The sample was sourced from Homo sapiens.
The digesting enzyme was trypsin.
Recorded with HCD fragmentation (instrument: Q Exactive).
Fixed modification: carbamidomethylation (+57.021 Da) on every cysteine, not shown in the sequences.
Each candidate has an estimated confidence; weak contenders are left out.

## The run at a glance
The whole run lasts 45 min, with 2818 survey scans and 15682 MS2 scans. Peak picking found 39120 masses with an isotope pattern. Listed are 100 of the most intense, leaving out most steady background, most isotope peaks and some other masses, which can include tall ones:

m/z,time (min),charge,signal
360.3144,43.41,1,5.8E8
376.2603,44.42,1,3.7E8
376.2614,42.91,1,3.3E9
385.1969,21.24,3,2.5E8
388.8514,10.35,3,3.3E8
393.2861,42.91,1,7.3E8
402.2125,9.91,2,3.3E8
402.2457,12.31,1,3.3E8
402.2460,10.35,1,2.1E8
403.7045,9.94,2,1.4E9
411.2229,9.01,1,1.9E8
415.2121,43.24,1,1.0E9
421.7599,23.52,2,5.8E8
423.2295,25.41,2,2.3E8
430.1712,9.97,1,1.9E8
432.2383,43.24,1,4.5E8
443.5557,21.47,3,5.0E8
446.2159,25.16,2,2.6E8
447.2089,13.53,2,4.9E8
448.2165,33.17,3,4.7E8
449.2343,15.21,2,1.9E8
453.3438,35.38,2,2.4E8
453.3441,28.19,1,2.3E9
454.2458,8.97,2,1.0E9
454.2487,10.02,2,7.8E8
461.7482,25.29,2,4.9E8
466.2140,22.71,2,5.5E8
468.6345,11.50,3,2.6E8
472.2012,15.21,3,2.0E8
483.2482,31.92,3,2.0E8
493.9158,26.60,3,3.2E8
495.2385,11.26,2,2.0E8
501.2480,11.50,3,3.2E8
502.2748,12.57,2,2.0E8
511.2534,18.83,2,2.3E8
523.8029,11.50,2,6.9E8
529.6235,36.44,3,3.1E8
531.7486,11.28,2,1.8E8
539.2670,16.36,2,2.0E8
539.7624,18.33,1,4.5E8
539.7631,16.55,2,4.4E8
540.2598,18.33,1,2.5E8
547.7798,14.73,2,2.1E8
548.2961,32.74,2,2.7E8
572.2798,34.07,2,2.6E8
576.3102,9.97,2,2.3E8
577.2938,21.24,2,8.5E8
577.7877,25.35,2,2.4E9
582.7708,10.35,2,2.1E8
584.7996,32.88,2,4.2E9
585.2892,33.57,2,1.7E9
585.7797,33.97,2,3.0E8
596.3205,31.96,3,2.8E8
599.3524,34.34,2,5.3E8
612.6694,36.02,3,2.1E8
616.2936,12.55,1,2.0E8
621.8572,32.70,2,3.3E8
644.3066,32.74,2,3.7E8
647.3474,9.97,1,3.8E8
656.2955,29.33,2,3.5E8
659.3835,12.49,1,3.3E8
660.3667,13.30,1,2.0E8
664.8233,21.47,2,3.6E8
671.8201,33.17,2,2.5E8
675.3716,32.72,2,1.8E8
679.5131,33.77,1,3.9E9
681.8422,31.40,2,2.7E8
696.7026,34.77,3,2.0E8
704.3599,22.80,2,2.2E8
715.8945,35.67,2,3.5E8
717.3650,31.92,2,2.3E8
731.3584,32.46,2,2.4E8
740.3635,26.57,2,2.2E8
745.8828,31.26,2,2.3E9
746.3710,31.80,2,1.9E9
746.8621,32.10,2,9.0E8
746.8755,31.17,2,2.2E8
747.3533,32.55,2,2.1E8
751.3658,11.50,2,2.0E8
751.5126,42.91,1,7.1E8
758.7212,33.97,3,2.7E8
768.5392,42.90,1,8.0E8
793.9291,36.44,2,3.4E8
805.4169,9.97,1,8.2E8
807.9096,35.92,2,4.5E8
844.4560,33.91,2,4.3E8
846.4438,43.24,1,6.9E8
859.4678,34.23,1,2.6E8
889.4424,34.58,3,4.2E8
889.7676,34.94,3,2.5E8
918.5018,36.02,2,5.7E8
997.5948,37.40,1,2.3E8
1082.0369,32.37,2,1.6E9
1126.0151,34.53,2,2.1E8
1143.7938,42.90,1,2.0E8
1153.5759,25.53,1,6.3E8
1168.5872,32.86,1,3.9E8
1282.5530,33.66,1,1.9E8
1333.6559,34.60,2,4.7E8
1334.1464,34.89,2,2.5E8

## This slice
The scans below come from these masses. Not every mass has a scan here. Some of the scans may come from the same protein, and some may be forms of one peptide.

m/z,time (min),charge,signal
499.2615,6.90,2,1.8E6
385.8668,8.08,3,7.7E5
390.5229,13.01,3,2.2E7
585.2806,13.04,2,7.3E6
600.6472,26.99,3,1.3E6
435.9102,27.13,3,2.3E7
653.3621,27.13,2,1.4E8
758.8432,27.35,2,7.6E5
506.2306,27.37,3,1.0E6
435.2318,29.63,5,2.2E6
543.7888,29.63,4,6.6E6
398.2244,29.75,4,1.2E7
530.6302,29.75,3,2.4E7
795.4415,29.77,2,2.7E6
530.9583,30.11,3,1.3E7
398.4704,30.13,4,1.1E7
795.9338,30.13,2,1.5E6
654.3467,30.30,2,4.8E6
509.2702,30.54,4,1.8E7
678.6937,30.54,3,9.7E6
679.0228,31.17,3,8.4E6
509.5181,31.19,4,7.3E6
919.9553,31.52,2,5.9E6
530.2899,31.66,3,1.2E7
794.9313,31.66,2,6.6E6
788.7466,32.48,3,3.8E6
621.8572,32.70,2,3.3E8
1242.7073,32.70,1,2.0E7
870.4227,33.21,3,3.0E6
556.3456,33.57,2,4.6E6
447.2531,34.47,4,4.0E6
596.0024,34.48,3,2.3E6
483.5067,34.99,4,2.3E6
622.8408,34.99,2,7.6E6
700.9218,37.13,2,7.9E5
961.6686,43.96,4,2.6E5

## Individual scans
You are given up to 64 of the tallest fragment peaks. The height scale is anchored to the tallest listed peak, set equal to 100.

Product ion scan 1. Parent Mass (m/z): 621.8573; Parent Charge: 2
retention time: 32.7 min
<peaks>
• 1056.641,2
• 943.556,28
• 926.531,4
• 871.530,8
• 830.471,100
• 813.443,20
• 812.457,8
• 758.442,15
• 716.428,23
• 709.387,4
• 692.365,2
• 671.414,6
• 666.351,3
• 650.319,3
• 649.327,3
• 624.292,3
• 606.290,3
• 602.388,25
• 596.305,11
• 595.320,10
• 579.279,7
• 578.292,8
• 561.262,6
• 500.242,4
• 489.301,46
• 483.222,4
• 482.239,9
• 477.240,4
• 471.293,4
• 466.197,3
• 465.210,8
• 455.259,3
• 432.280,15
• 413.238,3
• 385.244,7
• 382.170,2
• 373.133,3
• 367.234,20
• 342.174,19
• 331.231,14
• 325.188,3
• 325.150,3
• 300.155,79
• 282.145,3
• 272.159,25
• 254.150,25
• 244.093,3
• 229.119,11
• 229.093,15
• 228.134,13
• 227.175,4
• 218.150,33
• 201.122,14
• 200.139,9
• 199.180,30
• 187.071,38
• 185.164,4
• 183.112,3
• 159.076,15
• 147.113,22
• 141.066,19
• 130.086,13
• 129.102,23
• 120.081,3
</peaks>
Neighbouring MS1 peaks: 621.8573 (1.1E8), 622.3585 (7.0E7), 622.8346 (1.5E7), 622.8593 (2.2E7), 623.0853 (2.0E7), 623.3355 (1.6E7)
Labelled peaks: 147.11 = y1 +K, 218.15 = y2 +A, 331.23 = y3 +I, 432.28 = y4 +T, 489.30 = y5 +G, 602.39 = y6 +L, 716.43 = y7 +N, 830.47 = y8 +N, 943.56 = y9 +I, 1056.64 = y10 +L, 187.07 = b2 +AD, 300.16 = b3 +L, 413.24 = b4 +I, 129.10 = y1-H2O, 130.09 = y1-NH3, 200.14 = y2-H2O, 201.12 = y2-NH3, 471.29 = y5-H2O, 812.46 = y8-H2O, 813.44 = y8-NH3, 926.53 = y9-NH3, 282.15 = b3-H2O, 624.29 = b6-NH3, 159.08 = a2, 272.16 = a3, 385.24 = a4, 199.18 = int(LI-CO), 227.18 = int(LI), 228.13 = int(IN), 229.09 = int(NN), 229.12 = int(DL), 342.17 = int(INN), 455.26 = int(LINN)
What it could be:
- ADLINNLGTIAK [confident]
Protein: Heat shock protein HSP 90-alpha (HSP90AA1, P07900) (or a close relative)

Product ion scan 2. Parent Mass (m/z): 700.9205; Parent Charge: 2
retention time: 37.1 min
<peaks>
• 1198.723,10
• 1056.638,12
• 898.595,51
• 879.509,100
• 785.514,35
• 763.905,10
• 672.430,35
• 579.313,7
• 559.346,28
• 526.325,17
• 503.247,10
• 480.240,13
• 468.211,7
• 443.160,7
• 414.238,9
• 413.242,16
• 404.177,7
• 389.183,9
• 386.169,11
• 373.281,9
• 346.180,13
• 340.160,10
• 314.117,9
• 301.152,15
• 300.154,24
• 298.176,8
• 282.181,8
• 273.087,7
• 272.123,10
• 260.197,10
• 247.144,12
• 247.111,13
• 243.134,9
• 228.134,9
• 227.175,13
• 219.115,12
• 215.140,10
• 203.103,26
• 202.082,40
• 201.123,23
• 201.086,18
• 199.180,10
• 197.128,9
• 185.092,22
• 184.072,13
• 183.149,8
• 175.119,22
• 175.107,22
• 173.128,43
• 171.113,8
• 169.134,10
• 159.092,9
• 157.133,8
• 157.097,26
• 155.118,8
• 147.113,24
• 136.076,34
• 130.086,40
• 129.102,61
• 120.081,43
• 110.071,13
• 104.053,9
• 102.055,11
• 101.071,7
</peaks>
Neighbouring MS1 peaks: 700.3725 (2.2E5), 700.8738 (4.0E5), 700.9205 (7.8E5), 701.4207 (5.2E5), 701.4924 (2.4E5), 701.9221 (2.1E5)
Labelled peaks: 147.11 = y1 +K, 260.20 = y2 +L, 373.28 = y3 +L, 559.35 = y5 +GE, 672.43 = y6 +I, 785.51 = y7 +I, 898.60 = y8 +L, 203.10 = b2 +TT, 404.18 = b4 +SN, 503.25 = b5 +V, 129.10 = y1-H2O, 130.09 = y1-NH3, 185.09 = b2-H2O, 272.12 = b3-H2O, 386.17 = b4-H2O, 175.11 = a2, 300.15 = int(IGE), 301.15 = int(SNV), 413.24 = int(IIGE), 414.24 = int(SNVL), 102.06 = immonium E
What it could be:
- TTSNVLIIGELLK [confident]
Protein: T-complex protein 1 subunit zeta (CCT6A, P40227) (or a close relative)

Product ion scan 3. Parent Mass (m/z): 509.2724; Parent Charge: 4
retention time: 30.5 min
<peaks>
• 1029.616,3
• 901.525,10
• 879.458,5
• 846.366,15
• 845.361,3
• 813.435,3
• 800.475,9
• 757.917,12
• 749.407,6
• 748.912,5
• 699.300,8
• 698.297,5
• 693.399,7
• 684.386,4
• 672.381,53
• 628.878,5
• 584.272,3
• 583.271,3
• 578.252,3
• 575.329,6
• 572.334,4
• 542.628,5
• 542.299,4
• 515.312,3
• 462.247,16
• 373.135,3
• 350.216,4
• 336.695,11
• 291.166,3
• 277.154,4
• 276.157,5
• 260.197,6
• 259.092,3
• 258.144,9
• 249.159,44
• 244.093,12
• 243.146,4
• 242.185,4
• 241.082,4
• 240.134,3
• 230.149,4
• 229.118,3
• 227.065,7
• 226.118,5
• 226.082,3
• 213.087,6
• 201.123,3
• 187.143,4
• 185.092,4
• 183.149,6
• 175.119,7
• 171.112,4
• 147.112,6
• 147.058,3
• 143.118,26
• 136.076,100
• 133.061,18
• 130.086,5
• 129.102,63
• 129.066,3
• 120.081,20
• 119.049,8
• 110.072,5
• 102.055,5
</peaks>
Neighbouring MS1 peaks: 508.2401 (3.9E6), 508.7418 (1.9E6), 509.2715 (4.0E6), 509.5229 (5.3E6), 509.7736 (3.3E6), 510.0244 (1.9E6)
Labelled peaks: 175.12 = y1 +R, 462.25 = y3 +WT, 575.33 = y4 +I, 672.38 = y5 +P, 336.70 = y5++, 800.48 = y6 +K, 901.53 = y7 +T, 1029.62 = y8 +K, 515.31 = y8++, 572.33 = y9++ +N, 628.88 = y10++ +L, 693.40 = y11++ +E, 757.92 = y12++ +E, 879.46 = y14++ +DQ, 277.15 = b2 +YI, 684.39 = y11-H2O++, 748.91 = y12-H2O++, 749.41 = y12-NH3++, 813.44 = y13-NH3++, 249.16 = a2, 201.12 = int(ID-CO), 229.12 = int(ID), 230.15 = int(KT), 241.08 = int(EE-H2O), 243.15 = int(NK), 244.09 = int(DQ), 259.09 = int(EE), 373.14 = int(DQE), 102.06 = immonium E, 136.08 = immonium Y
What it could be:
- YIDQEELNKTKPIWTR [confident]
Protein: Heat shock protein HSP 90-alpha (HSP90AA1, P07900) (or a close relative)

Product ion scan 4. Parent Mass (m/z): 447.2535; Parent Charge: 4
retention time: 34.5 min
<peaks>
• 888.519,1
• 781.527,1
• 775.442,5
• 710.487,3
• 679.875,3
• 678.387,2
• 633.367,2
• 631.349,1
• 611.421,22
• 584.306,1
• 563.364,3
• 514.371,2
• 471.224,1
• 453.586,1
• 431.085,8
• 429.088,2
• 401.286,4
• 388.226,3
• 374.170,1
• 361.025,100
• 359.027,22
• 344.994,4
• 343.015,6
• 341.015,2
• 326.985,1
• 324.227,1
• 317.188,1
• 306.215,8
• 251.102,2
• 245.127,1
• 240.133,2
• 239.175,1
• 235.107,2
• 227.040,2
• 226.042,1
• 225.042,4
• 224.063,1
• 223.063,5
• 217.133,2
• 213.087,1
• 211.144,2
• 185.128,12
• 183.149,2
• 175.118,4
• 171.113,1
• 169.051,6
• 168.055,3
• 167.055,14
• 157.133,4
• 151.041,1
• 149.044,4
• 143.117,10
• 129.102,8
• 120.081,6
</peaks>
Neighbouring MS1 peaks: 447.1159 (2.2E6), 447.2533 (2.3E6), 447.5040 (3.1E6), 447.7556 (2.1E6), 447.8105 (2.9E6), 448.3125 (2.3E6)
Labelled peaks: 175.12 = y1 +R, 563.36 = y4 +FIK, 678.39 = y5 +D, 775.44 = y6 +P, 388.23 = y6++, 888.52 = y7 +L, 631.35 = y10++ +PFE, 679.88 = y11++ +P, 453.59 = y11+++, 171.11 = b2 +GI, 143.12 = a2, 120.08 = immonium F
What it could be:
- GIEKPPFELPDFIKR [fairly confident]
Protein: Splicing factor 3B subunit 2 (SF3B2, Q13435)

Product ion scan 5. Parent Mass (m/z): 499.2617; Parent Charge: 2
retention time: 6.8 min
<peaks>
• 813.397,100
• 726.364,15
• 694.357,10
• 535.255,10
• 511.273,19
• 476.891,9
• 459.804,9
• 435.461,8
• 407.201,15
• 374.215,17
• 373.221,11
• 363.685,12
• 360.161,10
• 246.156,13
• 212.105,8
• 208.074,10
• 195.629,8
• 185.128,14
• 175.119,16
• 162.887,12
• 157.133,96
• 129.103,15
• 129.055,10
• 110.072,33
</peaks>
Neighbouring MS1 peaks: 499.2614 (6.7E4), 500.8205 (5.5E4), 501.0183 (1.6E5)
Labelled peaks: 175.12 = y1 +R, 246.16 = y2 +A, 374.22 = y3 +Q, 511.27 = y4 +H, 726.36 = y6 +SQ, 363.69 = y6++, 813.40 = y7 +S, 407.20 = y7++, 185.13 = b2 +AL, 157.13 = a2, 110.07 = immonium H
What it could be:
- ALSSQHQAR [confident]
Protein: Endoplasmic reticulum chaperone BiP (HSPA5, P11021)

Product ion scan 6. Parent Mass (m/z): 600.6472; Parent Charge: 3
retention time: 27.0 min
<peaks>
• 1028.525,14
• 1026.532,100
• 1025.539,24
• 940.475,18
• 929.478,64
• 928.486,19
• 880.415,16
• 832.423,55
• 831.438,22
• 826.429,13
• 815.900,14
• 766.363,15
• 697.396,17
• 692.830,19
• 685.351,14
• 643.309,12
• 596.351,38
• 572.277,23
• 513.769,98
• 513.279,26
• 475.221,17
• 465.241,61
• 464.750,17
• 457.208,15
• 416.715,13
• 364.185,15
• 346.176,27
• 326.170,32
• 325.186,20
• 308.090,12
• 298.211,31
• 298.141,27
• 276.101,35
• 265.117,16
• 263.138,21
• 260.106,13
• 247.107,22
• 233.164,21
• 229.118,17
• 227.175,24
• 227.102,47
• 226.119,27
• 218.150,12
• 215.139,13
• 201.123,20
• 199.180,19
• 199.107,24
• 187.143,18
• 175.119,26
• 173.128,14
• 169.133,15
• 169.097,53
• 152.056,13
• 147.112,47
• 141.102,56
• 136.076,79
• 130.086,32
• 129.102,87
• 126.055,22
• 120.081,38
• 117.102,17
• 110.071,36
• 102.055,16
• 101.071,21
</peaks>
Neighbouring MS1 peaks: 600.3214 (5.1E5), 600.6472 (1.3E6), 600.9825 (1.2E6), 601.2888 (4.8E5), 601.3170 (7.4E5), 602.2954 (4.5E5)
Labelled peaks: 147.11 = y1 +K, 218.15 = y2 +A, 832.42 = y7, 416.72 = y7++, 929.48 = y8 +P, 465.24 = y8++, 1026.53 = y9 +P, 513.77 = y9++, 169.10 = b2 +AP, 298.14 = b3 +Q[+0.9840], 129.10 = y1-H2O, 130.09 = y1-NH3, 201.12 = y2-NH3, 643.31 = b6-H2O, 141.10 = a2, 326.17 = int(PQ[+0.9840]V), 346.18 = int(VYT-H2O), 364.19 = int(VYT), 102.06 = immonium E, 136.08 = immonium Y
What it could be:
- APQ[+0.9840]VYTIPPPKEQ[+0.9840]MAK [fairly confident]

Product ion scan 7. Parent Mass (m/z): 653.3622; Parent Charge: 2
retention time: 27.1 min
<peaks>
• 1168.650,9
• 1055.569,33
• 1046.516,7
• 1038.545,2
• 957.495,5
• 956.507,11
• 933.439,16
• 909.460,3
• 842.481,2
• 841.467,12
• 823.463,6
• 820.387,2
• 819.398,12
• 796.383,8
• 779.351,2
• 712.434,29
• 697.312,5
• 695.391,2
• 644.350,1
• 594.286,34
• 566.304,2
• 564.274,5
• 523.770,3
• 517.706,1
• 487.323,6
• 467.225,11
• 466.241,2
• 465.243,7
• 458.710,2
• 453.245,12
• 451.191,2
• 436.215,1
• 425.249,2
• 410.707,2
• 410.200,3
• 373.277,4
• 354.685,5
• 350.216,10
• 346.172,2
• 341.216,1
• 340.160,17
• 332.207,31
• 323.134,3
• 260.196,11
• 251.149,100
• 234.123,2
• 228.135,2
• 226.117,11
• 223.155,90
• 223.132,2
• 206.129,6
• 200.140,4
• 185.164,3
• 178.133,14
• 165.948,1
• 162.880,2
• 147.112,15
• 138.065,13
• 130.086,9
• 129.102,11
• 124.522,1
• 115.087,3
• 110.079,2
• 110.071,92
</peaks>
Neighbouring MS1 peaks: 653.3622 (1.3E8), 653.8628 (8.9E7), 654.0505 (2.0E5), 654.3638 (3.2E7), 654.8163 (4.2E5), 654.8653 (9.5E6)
Labelled peaks: 147.11 = y1 +K, 260.20 = y2 +I, 373.28 = y3 +L, 487.32 = y4 +N, 712.43 = y6 +PQ, 841.47 = y7 +E, 956.51 = y8 +D, 1055.57 = y9 +V, 1168.65 = y10 +L, 251.15 = b2 +HL, 350.22 = b3 +V, 465.24 = b4 +D, 594.29 = b5 +E, 346.17 = b6++ +P, 819.40 = b7 +Q, 410.20 = b7++, 933.44 = b8 +N, 467.23 = b8++, 1046.52 = b9 +L, 523.77 = b9++, 129.10 = y1-H2O, 130.09 = y1-NH3, 823.46 = y7-H2O, 1038.55 = y9-NH3, 332.21 = b3-H2O, 458.71 = b8-NH3++, 223.16 = a2, 644.35 = precursor-H2O++, 200.14 = int(NL-CO), 226.12 = int(PQ), 228.14 = int(NL), 340.16 = int(PQN), 341.22 = int(NLI), 453.25 = int(PQNL), 110.07 = immonium H
What it could be:
- HLVDEPQNLIK [confident]
Protein: Albumin (ALB, P02769, Bos taurus), a common contaminant

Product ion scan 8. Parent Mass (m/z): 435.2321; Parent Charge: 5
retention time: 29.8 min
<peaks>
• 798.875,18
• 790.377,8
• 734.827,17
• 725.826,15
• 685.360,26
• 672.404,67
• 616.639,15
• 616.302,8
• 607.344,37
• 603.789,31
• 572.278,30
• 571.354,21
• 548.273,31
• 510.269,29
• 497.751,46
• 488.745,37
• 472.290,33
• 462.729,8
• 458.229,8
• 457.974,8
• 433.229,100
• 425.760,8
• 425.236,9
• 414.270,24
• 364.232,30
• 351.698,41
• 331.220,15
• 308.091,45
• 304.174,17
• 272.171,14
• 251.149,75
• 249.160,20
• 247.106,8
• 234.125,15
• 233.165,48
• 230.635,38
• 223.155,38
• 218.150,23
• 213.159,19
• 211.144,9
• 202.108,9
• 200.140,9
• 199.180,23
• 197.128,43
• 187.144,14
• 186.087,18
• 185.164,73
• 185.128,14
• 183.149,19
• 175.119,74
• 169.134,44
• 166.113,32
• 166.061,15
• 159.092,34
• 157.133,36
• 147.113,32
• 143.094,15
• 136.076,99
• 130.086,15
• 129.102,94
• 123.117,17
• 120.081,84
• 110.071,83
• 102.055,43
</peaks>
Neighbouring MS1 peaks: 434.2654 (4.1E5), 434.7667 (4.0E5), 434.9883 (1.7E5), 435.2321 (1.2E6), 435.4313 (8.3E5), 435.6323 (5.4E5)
Labelled peaks: 175.12 = y1 +R, 331.22 = y2 +R, 166.11 = y2++, 230.64 = y3++ +E, 351.70 = y5++ +LE, 433.23 = y6++ +Y, 497.75 = y7++ +E, 548.27 = y8++ +T, 734.83 = y11++ +EDQ[+0.9840], 798.88 = y12++ +K, 616.30 = y14+++ +HL, 213.16 = b2 +VI, 572.28 = y4-NH3, 685.36 = y5-NH3, 488.75 = y7-H2O++, 603.79 = y9-H2O++, 725.83 = y11-H2O++, 185.16 = a2, 223.16 = int(LH-CO), 251.15 = int(LH), 364.23 = int(ILH), 102.06 = immonium E, 110.07 = immonium H, 136.08 = immonium Y, 616.64 = y14+++ isotope
What it could be:
- VILHLKEDQ[+0.9840]TEYLEERR [fairly confident]
Protein: Heat shock protein HSP 90-alpha (HSP90AA1, P07900) (or a close relative)

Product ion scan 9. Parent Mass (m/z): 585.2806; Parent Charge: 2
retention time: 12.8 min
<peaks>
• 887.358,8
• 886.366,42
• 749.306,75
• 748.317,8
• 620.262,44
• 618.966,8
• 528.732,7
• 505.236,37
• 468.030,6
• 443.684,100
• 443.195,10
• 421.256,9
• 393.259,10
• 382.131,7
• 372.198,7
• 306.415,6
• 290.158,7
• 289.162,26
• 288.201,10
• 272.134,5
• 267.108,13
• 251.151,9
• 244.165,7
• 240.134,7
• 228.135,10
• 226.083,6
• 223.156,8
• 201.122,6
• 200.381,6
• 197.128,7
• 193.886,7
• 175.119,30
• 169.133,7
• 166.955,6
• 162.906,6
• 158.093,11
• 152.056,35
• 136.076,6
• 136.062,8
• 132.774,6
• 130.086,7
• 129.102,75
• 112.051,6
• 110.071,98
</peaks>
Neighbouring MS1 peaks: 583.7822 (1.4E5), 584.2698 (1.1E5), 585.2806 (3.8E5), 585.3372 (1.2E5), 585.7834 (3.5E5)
Labelled peaks: 175.12 = y1 +R, 289.16 = y2 +N, 505.24 = y4 +SQ[+0.9840], 620.26 = y5 +D, 749.31 = y6 +E, 886.37 = y7 +H, 443.68 = y7++, 421.26 = b4, 158.09 = y1-NH3, 272.13 = y2-NH3, 393.26 = a4, 223.16 = int(IH-CO), 251.15 = int(IH), 267.11 = int(HE), 110.07 = immonium H
What it could be:
- LGIHEDSQ[+0.9840]NR [confident]
Protein: Heat shock protein HSP 90-alpha (HSP90AA1, P07900)

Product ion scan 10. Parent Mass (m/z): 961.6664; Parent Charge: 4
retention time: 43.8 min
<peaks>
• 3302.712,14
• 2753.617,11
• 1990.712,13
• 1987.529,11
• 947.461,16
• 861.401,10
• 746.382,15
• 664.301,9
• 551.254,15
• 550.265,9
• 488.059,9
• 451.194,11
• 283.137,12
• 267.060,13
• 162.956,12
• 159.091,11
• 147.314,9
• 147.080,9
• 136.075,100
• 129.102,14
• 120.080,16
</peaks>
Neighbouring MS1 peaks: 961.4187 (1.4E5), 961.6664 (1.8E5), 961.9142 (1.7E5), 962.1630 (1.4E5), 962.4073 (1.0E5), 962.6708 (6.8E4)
Labelled peaks: no assignments
What it could be: unknown

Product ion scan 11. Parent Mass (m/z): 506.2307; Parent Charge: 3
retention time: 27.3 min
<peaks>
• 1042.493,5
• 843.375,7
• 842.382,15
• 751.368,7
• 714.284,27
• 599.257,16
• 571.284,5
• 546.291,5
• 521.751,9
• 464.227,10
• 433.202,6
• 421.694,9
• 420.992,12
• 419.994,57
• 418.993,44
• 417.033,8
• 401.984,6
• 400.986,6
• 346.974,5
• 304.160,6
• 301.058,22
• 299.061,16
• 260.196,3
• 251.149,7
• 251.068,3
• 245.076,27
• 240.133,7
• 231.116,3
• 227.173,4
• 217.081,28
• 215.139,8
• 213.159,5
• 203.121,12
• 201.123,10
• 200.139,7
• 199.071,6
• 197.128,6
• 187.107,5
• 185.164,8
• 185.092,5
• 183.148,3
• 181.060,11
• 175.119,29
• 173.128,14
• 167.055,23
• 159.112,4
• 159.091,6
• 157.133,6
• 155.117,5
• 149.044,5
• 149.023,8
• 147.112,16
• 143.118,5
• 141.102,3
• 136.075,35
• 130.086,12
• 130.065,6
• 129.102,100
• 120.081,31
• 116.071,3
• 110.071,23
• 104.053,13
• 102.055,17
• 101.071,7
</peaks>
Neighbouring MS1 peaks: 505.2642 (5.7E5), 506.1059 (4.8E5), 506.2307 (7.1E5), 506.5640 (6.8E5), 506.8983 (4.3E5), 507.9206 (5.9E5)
Labelled peaks: 175.12 = y1 +R, 599.26 = y4 +YCT, 714.28 = y5 +D, 842.38 = y6 +K, 421.69 = y6++, 1042.49 = y8 +SL, 521.75 = y8++, 571.28 = y9++ +V, 245.08 = b2 +DE, 217.08 = a2, 102.06 = immonium E, 104.05 = immonium M, 136.08 = immonium Y
What it could be:
- DEMVSLKDYCTR [confident]
Protein: Heat shock protein HSP 90-alpha (HSP90AA1, P07900)

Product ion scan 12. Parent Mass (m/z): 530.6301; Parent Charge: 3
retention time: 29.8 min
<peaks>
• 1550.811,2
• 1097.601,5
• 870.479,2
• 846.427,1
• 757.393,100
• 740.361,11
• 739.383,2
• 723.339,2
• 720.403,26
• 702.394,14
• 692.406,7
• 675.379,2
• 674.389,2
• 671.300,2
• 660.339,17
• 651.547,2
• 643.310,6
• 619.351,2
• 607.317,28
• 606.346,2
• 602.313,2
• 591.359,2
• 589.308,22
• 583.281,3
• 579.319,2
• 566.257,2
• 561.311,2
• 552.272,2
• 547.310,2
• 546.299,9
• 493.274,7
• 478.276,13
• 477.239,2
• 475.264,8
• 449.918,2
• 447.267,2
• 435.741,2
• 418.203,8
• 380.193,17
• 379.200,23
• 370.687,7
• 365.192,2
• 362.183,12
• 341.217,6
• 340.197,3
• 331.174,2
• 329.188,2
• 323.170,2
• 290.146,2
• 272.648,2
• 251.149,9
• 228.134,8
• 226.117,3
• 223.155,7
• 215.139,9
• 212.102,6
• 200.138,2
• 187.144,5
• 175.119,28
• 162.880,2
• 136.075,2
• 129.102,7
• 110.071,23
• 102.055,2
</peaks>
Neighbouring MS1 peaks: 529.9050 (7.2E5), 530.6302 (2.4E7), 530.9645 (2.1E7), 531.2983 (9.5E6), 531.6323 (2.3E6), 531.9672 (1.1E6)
Labelled peaks: 175.12 = y1 +R, 290.15 = y2 +D, 418.20 = y3 +Q, 546.30 = y4 +K, 660.34 = y5 +N, 757.39 = y6 +P, 379.20 = y6++, 870.48 = y7 +I, 435.74 = y7++, 1097.60 = y9 +NL, 449.92 = y11+++ +HI, 380.19 = b3 +ELH, 493.27 = b4 +I, 607.32 = b5 +N, 720.40 = b6 +L, 643.31 = y5-NH3, 739.38 = y6-H2O, 740.36 = y6-NH3, 370.69 = y6-NH3++, 362.18 = b3-H2O, 475.26 = b4-H2O, 589.31 = b5-H2O, 702.39 = b6-H2O, 102.06 = a1, 215.14 = a2, 579.32 = a5, 692.41 = a6, 200.14 = int(IN-CO), 212.10 = int(PN), 223.16 = int(LH-CO), 228.13 = int(IN), 251.15 = int(LH), 340.20 = int(PNK), 341.22 = int(INL), 365.19 = int(HIN), 478.28 = int(LHIN), 583.28 = int(PNKQD), 110.07 = immonium H
What it could be:
- ELHINLIPNKQDR [confident]
Protein: Heat shock protein HSP 90-alpha (HSP90AA1, P07900)

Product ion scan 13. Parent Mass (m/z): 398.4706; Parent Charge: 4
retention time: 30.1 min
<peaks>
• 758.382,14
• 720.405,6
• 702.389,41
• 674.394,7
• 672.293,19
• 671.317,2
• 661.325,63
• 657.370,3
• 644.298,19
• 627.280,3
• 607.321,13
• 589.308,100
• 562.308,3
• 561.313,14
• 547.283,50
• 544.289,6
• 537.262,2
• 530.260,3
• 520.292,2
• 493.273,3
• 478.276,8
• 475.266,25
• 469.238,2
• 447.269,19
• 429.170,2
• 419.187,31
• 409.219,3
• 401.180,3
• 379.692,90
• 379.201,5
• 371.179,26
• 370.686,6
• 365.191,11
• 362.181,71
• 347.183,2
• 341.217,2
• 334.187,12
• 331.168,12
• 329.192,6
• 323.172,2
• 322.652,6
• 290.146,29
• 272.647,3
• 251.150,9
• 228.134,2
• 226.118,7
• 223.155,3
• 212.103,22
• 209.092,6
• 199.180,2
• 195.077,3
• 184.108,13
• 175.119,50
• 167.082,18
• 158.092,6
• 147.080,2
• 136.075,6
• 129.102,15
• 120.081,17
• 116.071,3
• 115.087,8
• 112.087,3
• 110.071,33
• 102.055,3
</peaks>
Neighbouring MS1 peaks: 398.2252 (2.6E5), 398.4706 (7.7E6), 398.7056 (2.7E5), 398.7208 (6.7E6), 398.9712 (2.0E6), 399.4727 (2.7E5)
Relative to scan 12, this peptide measures about 0.98 Da heavier. Recurring here: scan 12's b4, b5, b6, y1 and y2. Shifted by that mass, divided by the ion's charge: scan 12's y3 to 419.19, y4 to 547.28, y5 to 661.33, y6 to 758.38, y6++ to 379.69.
Labelled peaks: 175.12 = y1 +R, 290.15 = y2 +D, 419.19 = y3 +Q[+0.9840], 547.28 = y4 +K, 661.33 = y5 +N, 331.17 = y5++, 758.38 = y6 +P, 379.69 = y6++, 493.27 = b4, 607.32 = b5 +N, 720.41 = b6 +L, 158.09 = y1-NH3, 401.18 = y3-H2O, 530.26 = y4-NH3, 644.30 = y5-NH3, 322.65 = y5-NH3++, 370.69 = y6-H2O++, 371.18 = y6-NH3++, 362.18 = b3-H2O, 475.27 = b4-H2O, 589.31 = b5-H2O, 702.39 = b6-H2O, 102.06 = a1, 184.11 = int(PN-CO), 212.10 = int(PN), 223.16 = int(LH-CO), 228.13 = int(IN), 251.15 = int(LH), 341.22 = int(INL), 365.19 = int(HIN), 469.24 = int(PNKQ[+0.9840]), 478.28 = int(LHIN), 110.07 = immonium H, 112.09 = immonium R-NH3
What it could be:
- ELHINLIPNKQ[+0.9840]DR [confident]
Protein: Heat shock protein HSP 90-alpha (HSP90AA1, P07900)

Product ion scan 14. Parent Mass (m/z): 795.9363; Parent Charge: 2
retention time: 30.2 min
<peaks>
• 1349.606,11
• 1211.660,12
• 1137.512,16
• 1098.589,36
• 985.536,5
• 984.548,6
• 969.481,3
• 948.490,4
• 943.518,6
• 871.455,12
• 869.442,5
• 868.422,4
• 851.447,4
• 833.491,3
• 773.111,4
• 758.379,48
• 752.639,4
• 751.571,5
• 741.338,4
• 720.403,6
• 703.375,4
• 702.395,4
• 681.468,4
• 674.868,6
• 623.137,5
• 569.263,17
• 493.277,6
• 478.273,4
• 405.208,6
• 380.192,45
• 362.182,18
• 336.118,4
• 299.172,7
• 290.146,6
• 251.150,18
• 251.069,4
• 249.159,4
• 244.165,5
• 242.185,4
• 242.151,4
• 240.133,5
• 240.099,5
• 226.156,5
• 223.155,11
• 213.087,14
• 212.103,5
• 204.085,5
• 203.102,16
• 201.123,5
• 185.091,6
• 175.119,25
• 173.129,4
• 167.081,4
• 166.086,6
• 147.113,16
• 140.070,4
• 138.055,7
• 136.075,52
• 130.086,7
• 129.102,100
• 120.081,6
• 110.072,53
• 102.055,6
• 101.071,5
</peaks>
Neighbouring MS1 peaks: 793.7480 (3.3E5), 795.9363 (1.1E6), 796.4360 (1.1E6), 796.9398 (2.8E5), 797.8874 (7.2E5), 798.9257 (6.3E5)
Same neutral mass as scan 13, at another charge and at about the same time. The peaks in common include that scan's b4, b6, y1, y2 and y6.
Labelled peaks: 175.12 = y1 +R, 290.15 = y2 +D, 758.38 = y6, 871.46 = y7 +I, 984.55 = y8 +L, 1098.59 = y9 +N, 1211.66 = y10 +I, 674.87 = y11++ +H, 380.19 = b3 +ELH, 493.28 = b4 +I, 720.40 = b6 +NL, 833.49 = b7 +I, 362.18 = b3-H2O, 702.40 = b6-H2O, 703.38 = b6-NH3, 102.06 = a1, 212.10 = int(PN), 223.16 = int(LH-CO), 251.15 = int(LH), 478.27 = int(LHIN), 110.07 = immonium H
What it could be:
- ELHINLIPNKQ[+0.9840]DR [leaning]
- ELHINLIPN[+0.9840]KQDR [doubtful]
Protein: Heat shock protein HSP 90-alpha (HSP90AA1, P07900)

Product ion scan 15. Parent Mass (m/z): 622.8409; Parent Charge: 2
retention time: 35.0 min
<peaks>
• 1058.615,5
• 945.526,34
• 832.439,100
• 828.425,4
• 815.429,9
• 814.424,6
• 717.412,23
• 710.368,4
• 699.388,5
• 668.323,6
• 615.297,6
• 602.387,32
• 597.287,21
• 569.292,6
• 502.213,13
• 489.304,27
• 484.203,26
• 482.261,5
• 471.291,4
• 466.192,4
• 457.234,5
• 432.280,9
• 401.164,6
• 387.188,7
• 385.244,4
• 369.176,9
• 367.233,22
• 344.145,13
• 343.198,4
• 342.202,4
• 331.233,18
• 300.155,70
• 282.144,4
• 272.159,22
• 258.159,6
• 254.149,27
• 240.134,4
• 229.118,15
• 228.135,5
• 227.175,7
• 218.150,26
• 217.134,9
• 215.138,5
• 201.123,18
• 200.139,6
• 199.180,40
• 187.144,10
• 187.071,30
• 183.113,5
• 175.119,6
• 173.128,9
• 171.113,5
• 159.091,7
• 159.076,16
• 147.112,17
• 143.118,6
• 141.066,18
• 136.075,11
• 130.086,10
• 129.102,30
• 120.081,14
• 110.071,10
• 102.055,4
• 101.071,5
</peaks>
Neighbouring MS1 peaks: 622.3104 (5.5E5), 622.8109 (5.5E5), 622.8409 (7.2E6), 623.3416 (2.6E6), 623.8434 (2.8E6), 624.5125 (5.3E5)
Against scan 1, the neutral mass is about 1.97 Da heavier. Shared peaks include scan 1's b2, b3, y1, y2, y3, y4, y5 and y6. Shifted by that mass: that scan's y8 to 832.44, y9 to 945.53, y10 to 1058.62.
Labelled peaks: 147.11 = y1 +K, 218.15 = y2 +A, 331.23 = y3 +I, 432.28 = y4 +T, 489.30 = y5 +G, 602.39 = y6 +L, 717.41 = y7 +N[+0.9840], 832.44 = y8 +N[+0.9840], 945.53 = y9 +I, 1058.62 = y10 +L, 187.07 = b2 +AD, 300.16 = b3 +L, 129.10 = y1-H2O, 130.09 = y1-NH3, 200.14 = y2-H2O, 201.12 = y2-NH3, 471.29 = y5-H2O, 814.42 = y8-H2O, 282.14 = b3-H2O, 159.08 = a2, 272.16 = a3, 143.12 = int(LG-CO), 171.11 = int(LG), 187.14 = int(TI-CO), 199.18 = int(LI-CO), 215.14 = int(TI), 227.18 = int(LI), 229.12 = int(DL), 342.20 = int(DLI), 343.20 = int(GTIA), 344.15 = int(IN[+0.9840]N[+0.9840]), 385.24 = int(LGTI), 387.19 = int(N[+0.9840]LGT), 401.16 = int(N[+0.9840]N[+0.9840]LG)
What it could be:
- ADLIN[+0.9840]N[+0.9840]LGTIAK [confident]
Protein: Heat shock protein HSP 90-alpha (HSP90AA1, P07900) (or a close relative)

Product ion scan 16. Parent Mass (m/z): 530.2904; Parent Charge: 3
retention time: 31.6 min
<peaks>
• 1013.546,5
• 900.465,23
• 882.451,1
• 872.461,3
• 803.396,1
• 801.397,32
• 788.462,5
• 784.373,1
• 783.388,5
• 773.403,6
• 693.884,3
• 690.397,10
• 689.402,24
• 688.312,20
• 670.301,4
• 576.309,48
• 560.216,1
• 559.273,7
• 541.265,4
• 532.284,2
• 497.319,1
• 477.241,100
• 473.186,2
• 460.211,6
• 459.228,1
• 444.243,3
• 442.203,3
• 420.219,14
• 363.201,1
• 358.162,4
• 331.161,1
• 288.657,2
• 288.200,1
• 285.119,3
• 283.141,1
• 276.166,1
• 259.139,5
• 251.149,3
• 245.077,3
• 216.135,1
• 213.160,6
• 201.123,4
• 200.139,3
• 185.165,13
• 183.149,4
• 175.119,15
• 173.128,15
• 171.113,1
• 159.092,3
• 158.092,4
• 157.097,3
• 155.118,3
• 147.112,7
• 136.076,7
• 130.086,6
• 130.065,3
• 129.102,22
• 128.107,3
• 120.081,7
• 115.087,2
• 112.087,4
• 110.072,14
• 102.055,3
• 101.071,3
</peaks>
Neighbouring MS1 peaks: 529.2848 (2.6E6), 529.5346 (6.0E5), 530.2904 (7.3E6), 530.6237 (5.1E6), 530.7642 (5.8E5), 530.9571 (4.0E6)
Labelled peaks: 175.12 = y1 +R, 276.17 = y2 +T, 363.20 = y3 +S, 420.22 = y4 +G, 477.24 = y5 +G, 576.31 = y6 +V, 288.66 = y6++, 788.46 = y8 +VL, 216.14 = b2 +KS, 331.16 = b3 +D, 444.24 = b4 +I, 559.27 = b5 +D, 688.31 = b6 +E, 801.40 = b7 +I, 900.47 = b8 +V, 1013.55 = b9 +L, 158.09 = y1-NH3, 259.14 = y2-NH3, 459.23 = y5-H2O, 460.21 = y5-NH3, 541.27 = b5-H2O, 670.30 = b6-H2O, 783.39 = b7-H2O, 784.37 = b7-NH3, 882.45 = b8-H2O, 773.40 = a7, 129.10 = int(VG-CO), 157.10 = int(VG), 185.17 = int(IV-CO), 213.16 = int(IV), 245.08 = int(DE), 358.16 = int(IDE), 473.19 = int(DIDE), 102.06 = immonium E, 112.09 = immonium R-NH3
What it could be:
- KSDIDEIVLVGGSTR [confident]
Protein: Endoplasmic reticulum chaperone BiP (HSPA5, P11021)

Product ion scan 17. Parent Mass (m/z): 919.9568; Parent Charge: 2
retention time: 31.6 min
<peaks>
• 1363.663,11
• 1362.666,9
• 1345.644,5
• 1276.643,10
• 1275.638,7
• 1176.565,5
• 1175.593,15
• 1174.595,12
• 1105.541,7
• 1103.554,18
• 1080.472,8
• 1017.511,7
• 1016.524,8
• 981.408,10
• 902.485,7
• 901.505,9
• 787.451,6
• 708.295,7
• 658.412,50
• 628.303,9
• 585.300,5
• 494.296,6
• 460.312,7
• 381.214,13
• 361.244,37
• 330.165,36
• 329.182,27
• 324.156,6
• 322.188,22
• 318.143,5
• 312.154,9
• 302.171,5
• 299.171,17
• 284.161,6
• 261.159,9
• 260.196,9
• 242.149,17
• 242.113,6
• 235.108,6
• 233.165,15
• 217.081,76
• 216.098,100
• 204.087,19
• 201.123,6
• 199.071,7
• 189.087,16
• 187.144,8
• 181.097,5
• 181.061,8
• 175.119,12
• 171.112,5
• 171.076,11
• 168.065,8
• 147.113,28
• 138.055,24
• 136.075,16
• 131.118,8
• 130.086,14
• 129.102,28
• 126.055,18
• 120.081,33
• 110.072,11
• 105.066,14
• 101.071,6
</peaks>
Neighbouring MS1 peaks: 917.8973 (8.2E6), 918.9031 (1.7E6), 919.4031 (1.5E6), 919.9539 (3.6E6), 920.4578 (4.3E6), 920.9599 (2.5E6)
Labelled peaks: 147.11 = y1 +K, 260.20 = y2 +I, 361.24 = y3 +T, 460.31 = y4 +V, 658.41 = y6 +PT, 787.45 = y7 +Q[+0.9840], 901.51 = y8 +N, 1016.52 = y9 +D, 1103.55 = y10 +S, 1174.60 = y11 +A, 1275.64 = y12 +T, 1362.67 = y13 +S, 217.08 = b2 +SQ[+0.9840], 330.17 = b3 +I, 129.10 = y1-H2O, 130.09 = y1-NH3, 1345.64 = y13-NH3, 199.07 = b2-H2O, 312.15 = b3-H2O, 189.09 = a2, 302.17 = a3, 201.12 = int(TV), 233.17 = int(IF-CO), 235.11 = int(FS), 261.16 = int(IF), 120.08 = immonium F, 1175.59 = y11 isotope, 1276.64 = y12 isotope, 1363.66 = y13 isotope
What it could be:
- SQ[+0.9840]IFSTASDNQ[+0.9840]PTVTIK [leaning]
- SQIFSTASDNQ[+0.9840]PTVTIK at M+1 [doubtful]
Protein: Endoplasmic reticulum chaperone BiP (HSPA5, P11021)

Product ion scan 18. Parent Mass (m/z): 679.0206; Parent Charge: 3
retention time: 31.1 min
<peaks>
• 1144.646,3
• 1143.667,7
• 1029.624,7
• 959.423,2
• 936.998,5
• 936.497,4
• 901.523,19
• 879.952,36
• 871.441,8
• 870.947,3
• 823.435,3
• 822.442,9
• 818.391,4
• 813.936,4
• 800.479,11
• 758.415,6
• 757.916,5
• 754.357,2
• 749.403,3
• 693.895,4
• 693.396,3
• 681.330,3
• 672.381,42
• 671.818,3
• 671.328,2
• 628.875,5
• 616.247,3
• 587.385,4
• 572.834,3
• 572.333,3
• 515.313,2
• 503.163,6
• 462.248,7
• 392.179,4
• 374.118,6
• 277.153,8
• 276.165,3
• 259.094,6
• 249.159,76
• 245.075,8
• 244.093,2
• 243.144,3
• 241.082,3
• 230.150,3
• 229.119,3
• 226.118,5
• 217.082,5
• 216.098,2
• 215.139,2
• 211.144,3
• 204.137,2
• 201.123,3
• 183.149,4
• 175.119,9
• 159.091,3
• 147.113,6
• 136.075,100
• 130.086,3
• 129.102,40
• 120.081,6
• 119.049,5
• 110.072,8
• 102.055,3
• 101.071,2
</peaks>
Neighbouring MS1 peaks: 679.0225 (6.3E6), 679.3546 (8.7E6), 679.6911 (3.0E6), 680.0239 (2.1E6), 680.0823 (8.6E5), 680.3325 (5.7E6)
Compared with scan 3, the neutral mass is about 0.98 Da heavier. Recurring here: that scan's y6, y7, y8, y8++, y9++, y10++, y11++ and y12++. Moved by the same mass, divided by the ion's charge: that scan's y14++ to 879.95.
Labelled peaks: 175.12 = y1 +R, 276.17 = y2 +T, 462.25 = y3 +W, 672.38 = y5 +PI, 800.48 = y6 +K, 901.52 = y7 +T, 1029.62 = y8 +K, 515.31 = y8++, 1143.67 = y9 +N, 572.33 = y9++, 628.88 = y10++ +L, 693.40 = y11++ +E, 757.92 = y12++ +E, 822.44 = y13++ +Q[+0.9840], 879.95 = y14++ +D, 936.50 = y15++ +I, 277.15 = b2 +YI, 392.18 = b3 +D, 749.40 = y12-NH3++, 813.94 = y13-NH3++, 870.95 = y14-H2O++, 871.44 = b14-H2O++, 249.16 = a2, 183.15 = int(PI-CO), 201.12 = int(ID-CO), 211.14 = int(PI), 217.08 = int(DQ[+0.9840]-CO), 229.12 = int(ID), 230.15 = int(KT), 241.08 = int(Q[+0.9840]E-H2O), 243.14 = int(NK), 245.08 = int(DQ[+0.9840]), 259.09 = int(Q[+0.9840]E), 374.12 = int(DQ[+0.9840]E), 503.16 = int(DQ[+0.9840]EE), 102.06 = immonium E, 136.08 = immonium Y, 159.09 = immonium W, 572.83 = y9++ isotope, 693.90 = y11++ isotope, 758.42 = y12++ isotope, 937.00 = y15++ isotope
What it could be:
- YIDQ[+0.9840]EELNKTKPIWTR [confident]
Protein: Heat shock protein HSP 90-alpha (HSP90AA1, P07900) (or a close relative)

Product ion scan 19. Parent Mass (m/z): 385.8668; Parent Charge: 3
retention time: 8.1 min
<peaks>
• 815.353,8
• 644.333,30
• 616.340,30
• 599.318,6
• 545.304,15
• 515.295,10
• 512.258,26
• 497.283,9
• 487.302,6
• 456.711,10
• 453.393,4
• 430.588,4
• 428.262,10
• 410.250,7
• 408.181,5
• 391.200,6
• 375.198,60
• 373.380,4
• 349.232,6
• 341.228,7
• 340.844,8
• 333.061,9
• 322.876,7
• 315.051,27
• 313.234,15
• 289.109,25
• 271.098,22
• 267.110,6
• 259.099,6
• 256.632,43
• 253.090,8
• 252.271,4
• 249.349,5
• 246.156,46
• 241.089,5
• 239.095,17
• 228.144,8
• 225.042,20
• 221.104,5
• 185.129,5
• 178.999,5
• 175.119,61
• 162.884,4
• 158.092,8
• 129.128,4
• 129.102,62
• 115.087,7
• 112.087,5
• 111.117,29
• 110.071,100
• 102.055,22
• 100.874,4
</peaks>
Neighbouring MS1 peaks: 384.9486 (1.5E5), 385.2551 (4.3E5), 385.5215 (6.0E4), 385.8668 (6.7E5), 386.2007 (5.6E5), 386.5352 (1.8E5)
Labelled peaks: 175.12 = y1 +R, 246.16 = y2 +A, 375.20 = y3 +Q[+0.9840], 512.26 = y4 +H, 256.63 = y4++, 815.35 = y7 +SSQ[+0.9840], 408.18 = y7++, 228.14 = b2 +RA, 341.23 = b3 +L, 428.26 = b4 +S, 515.30 = b5 +S, 644.33 = b6 +Q[+0.9840], 391.20 = b7++ +H, 158.09 = y1-NH3, 410.25 = b4-H2O, 497.28 = b5-H2O, 313.23 = a3, 616.34 = a6, 185.13 = int(AL), 267.11 = int(Q[+0.9840]H), 110.07 = immonium H, 112.09 = immonium R-NH3
What it could be:
- RALSSQ[+0.9840]HQ[+0.9840]AR [confident]
Protein: Endoplasmic reticulum chaperone BiP (HSPA5, P11021)

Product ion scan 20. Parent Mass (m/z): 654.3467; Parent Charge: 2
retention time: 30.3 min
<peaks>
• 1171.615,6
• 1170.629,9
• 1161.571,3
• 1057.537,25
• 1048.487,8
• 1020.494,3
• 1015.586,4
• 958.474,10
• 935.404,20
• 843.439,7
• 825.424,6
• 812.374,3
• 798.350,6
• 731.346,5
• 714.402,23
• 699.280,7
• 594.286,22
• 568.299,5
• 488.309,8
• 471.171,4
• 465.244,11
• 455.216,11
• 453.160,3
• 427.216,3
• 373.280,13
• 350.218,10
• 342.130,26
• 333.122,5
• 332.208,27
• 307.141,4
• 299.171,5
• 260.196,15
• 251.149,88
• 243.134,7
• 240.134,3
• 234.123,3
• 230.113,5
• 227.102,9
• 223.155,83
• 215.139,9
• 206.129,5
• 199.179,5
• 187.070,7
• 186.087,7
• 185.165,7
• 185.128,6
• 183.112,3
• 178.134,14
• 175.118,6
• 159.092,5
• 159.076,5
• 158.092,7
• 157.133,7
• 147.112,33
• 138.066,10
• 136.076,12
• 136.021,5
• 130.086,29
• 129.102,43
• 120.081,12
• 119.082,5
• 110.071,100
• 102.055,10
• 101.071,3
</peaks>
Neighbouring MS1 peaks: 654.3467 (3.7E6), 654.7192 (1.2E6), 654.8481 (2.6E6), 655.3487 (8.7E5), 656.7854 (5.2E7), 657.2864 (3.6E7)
Against scan 7, this peptide measures about 1.97 Da heavier. Recurring here: scan 7's b2, b3, b4, b5, y1, y2 and y3. Moved by the same mass: scan 7's b8 to 935.40, b9 to 1048.49, y6 to 714.40, y7 to 843.44, y8 to 958.47.
Labelled peaks: 147.11 = y1 +K, 260.20 = y2 +I, 373.28 = y3 +L, 488.31 = y4 +N[+0.9840], 714.40 = y6 +PQ[+0.9840], 843.44 = y7 +E, 958.47 = y8 +D, 1057.54 = y9 +V, 1170.63 = y10 +L, 251.15 = b2 +HL, 350.22 = b3 +V, 465.24 = b4 +D, 594.29 = b5 +E, 935.40 = b8 +PQ[+0.9840]N[+0.9840], 1048.49 = b9 +L, 1161.57 = b10 +I, 129.10 = y1-H2O, 130.09 = y1-NH3, 332.21 = b3-H2O, 223.16 = a2, 1020.49 = a9, 227.10 = int(EP), 342.13 = int(DEP), 455.22 = int(PQ[+0.9840]N[+0.9840]L), 471.17 = int(DEPQ[+0.9840]), 568.30 = int(PQ[+0.9840]N[+0.9840]LI), 102.06 = immonium E, 110.07 = immonium H
What it could be:
- HLVDEPQ[+0.9840]N[+0.9840]LIK [confident]
Protein: Albumin (ALB, P02769, Bos taurus), a common contaminant

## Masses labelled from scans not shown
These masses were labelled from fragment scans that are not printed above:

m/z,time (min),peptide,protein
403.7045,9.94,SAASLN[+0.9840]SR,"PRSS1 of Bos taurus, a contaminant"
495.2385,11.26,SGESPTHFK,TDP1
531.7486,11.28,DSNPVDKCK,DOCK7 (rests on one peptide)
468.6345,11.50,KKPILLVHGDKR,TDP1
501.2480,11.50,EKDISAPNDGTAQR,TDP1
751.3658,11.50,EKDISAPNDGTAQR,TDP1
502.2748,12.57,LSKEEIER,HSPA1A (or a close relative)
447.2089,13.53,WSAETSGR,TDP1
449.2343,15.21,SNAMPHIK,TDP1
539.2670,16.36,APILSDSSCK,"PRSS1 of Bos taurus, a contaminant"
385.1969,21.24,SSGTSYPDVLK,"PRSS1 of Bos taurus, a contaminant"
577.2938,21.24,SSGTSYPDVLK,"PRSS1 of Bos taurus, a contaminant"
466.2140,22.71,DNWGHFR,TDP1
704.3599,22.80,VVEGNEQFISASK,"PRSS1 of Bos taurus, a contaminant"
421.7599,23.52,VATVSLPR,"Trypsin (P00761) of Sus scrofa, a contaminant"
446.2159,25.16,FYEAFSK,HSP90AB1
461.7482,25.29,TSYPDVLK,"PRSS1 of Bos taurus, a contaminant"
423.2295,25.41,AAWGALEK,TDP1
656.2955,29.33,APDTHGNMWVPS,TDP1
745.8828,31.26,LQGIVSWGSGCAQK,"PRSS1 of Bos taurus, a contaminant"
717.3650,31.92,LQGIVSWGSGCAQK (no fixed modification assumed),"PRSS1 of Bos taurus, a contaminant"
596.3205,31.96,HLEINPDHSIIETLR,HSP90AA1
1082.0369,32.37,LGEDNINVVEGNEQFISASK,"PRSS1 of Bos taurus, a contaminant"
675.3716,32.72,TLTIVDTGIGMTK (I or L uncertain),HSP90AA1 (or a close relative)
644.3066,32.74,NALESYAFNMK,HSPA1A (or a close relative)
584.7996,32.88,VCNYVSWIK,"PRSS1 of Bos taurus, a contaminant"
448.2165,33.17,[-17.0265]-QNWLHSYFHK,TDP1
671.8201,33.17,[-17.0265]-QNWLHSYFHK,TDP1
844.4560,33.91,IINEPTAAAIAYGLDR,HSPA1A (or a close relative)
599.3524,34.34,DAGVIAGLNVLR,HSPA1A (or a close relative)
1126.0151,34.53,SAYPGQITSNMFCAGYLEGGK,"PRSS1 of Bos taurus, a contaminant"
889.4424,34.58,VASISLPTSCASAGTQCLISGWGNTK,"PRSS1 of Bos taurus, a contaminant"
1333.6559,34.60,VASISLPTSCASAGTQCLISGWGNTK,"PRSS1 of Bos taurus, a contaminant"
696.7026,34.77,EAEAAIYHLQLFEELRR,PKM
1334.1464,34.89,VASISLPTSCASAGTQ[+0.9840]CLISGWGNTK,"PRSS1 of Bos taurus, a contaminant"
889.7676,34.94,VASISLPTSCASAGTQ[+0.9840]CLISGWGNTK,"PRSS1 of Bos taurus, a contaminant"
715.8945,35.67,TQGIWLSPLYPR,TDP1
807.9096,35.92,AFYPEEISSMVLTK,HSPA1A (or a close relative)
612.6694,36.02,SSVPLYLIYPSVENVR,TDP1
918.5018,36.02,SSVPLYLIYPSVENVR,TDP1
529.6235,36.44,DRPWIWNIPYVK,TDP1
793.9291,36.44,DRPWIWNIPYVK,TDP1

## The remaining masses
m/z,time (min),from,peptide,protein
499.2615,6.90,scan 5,ALSSQHQAR,HSPA5
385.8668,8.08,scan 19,RALSSQ[+0.9840]HQ[+0.9840]AR,HSPA5
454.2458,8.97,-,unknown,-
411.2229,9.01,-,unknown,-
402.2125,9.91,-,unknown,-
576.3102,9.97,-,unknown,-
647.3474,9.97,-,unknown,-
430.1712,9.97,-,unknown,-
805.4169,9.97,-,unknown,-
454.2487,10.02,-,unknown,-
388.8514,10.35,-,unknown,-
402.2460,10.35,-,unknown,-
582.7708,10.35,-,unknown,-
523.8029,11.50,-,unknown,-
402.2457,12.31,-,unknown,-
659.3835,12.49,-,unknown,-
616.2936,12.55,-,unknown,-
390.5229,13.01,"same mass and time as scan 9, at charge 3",LGIHEDSQ[+0.9840]NR,HSP90AA1
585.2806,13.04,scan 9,LGIHEDSQ[+0.9840]NR,HSP90AA1
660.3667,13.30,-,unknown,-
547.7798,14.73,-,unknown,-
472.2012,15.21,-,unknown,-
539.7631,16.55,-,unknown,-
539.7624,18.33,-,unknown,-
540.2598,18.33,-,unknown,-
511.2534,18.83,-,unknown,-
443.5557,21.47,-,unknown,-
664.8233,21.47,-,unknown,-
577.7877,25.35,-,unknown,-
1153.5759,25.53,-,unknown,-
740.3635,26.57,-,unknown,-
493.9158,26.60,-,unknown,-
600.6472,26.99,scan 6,APQ[+0.9840]VYTIPPPKEQ[+0.9840]MAK,-
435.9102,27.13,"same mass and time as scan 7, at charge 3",HLVDEPQNLIK,"ALB of Bos taurus, a contaminant"
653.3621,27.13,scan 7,HLVDEPQNLIK,"ALB of Bos taurus, a contaminant"
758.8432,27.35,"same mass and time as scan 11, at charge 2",DEMVSLKDYCTR,HSP90AA1
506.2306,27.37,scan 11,DEMVSLKDYCTR,HSP90AA1
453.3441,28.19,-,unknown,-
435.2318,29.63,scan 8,VILHLKEDQ[+0.9840]TEYLEERR,HSP90AA1 (or a close relative)
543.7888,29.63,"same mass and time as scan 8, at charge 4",VILHLKEDQ[+0.9840]TEYLEERR,HSP90AA1 (or a close relative)
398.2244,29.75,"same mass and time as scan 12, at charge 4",ELHINLIPNKQDR,HSP90AA1
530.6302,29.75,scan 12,ELHINLIPNKQDR,HSP90AA1
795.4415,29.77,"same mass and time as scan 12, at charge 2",ELHINLIPNKQDR,HSP90AA1
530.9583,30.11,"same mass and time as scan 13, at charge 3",ELHINLIPNKQ[+0.9840]DR,HSP90AA1
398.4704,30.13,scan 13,ELHINLIPNKQ[+0.9840]DR,HSP90AA1
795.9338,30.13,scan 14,ELHINLIPNKQ[+0.9840]DR (site uncertain),HSP90AA1
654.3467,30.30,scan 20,HLVDEPQ[+0.9840]N[+0.9840]LIK,"ALB of Bos taurus, a contaminant"
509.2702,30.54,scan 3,YIDQEELNKTKPIWTR,HSP90AA1 (or a close relative)
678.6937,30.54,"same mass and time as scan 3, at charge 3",YIDQEELNKTKPIWTR,HSP90AA1 (or a close relative)
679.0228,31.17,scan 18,YIDQ[+0.9840]EELNKTKPIWTR,HSP90AA1 (or a close relative)
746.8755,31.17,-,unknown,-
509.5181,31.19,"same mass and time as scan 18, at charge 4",YIDQ[+0.9840]EELNKTKPIWTR,HSP90AA1 (or a close relative)
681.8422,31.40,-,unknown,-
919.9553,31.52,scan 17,SQ[+0.9840]IFSTASDNQ[+0.9840]PTVTIK (uncertain),HSPA5
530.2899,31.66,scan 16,KSDIDEIVLVGGSTR,HSPA5
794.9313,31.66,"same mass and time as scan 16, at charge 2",KSDIDEIVLVGGSTR,HSPA5
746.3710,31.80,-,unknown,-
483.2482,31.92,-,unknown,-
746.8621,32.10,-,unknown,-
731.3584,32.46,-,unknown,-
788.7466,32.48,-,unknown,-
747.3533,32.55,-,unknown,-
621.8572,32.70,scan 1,ADLINNLGTIAK,HSP90AA1 (or a close relative)
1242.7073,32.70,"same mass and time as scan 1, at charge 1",ADLINNLGTIAK,HSP90AA1 (or a close relative)
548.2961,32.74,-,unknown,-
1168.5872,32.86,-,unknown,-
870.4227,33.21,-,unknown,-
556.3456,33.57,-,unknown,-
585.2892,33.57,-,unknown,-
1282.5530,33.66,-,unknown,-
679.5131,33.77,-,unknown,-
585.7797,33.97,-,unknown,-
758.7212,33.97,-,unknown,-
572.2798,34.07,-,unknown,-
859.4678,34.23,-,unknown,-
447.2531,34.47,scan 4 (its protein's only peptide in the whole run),GIEKPPFELPDFIKR,SF3B2 (rests on one peptide)
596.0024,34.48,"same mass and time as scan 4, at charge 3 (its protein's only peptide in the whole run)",GIEKPPFELPDFIKR,SF3B2 (rests on one peptide)
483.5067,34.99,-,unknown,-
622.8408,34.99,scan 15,ADLIN[+0.9840]N[+0.9840]LGTIAK,HSP90AA1 (or a close relative)
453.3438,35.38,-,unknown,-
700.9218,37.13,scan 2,TTSNVLIIGELLK,CCT6A (or a close relative)
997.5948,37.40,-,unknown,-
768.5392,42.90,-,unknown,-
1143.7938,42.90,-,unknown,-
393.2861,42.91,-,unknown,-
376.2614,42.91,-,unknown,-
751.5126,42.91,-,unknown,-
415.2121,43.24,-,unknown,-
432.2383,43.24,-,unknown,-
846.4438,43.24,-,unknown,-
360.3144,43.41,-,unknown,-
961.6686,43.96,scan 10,unknown,-
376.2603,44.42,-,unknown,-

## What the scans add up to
- Scans 1, 3, 8, 9, 11, 12, 13, 14, 15 and 18: 6 peptides of Heat shock protein HSP 90-alpha (HSP90AA1, P07900). These scans cover residues 75-87, 101-112, 186-202, 284-299, 447-456 and 472-483 of its 732 residues. 3 of the peptides could also come from a close relative.
- Scans 5, 16, 17 and 19: 4 peptides of Endoplasmic reticulum chaperone BiP (HSPA5, P11021). These scans cover residues 297-306, 353-367 and 448-464 of its 654 residues.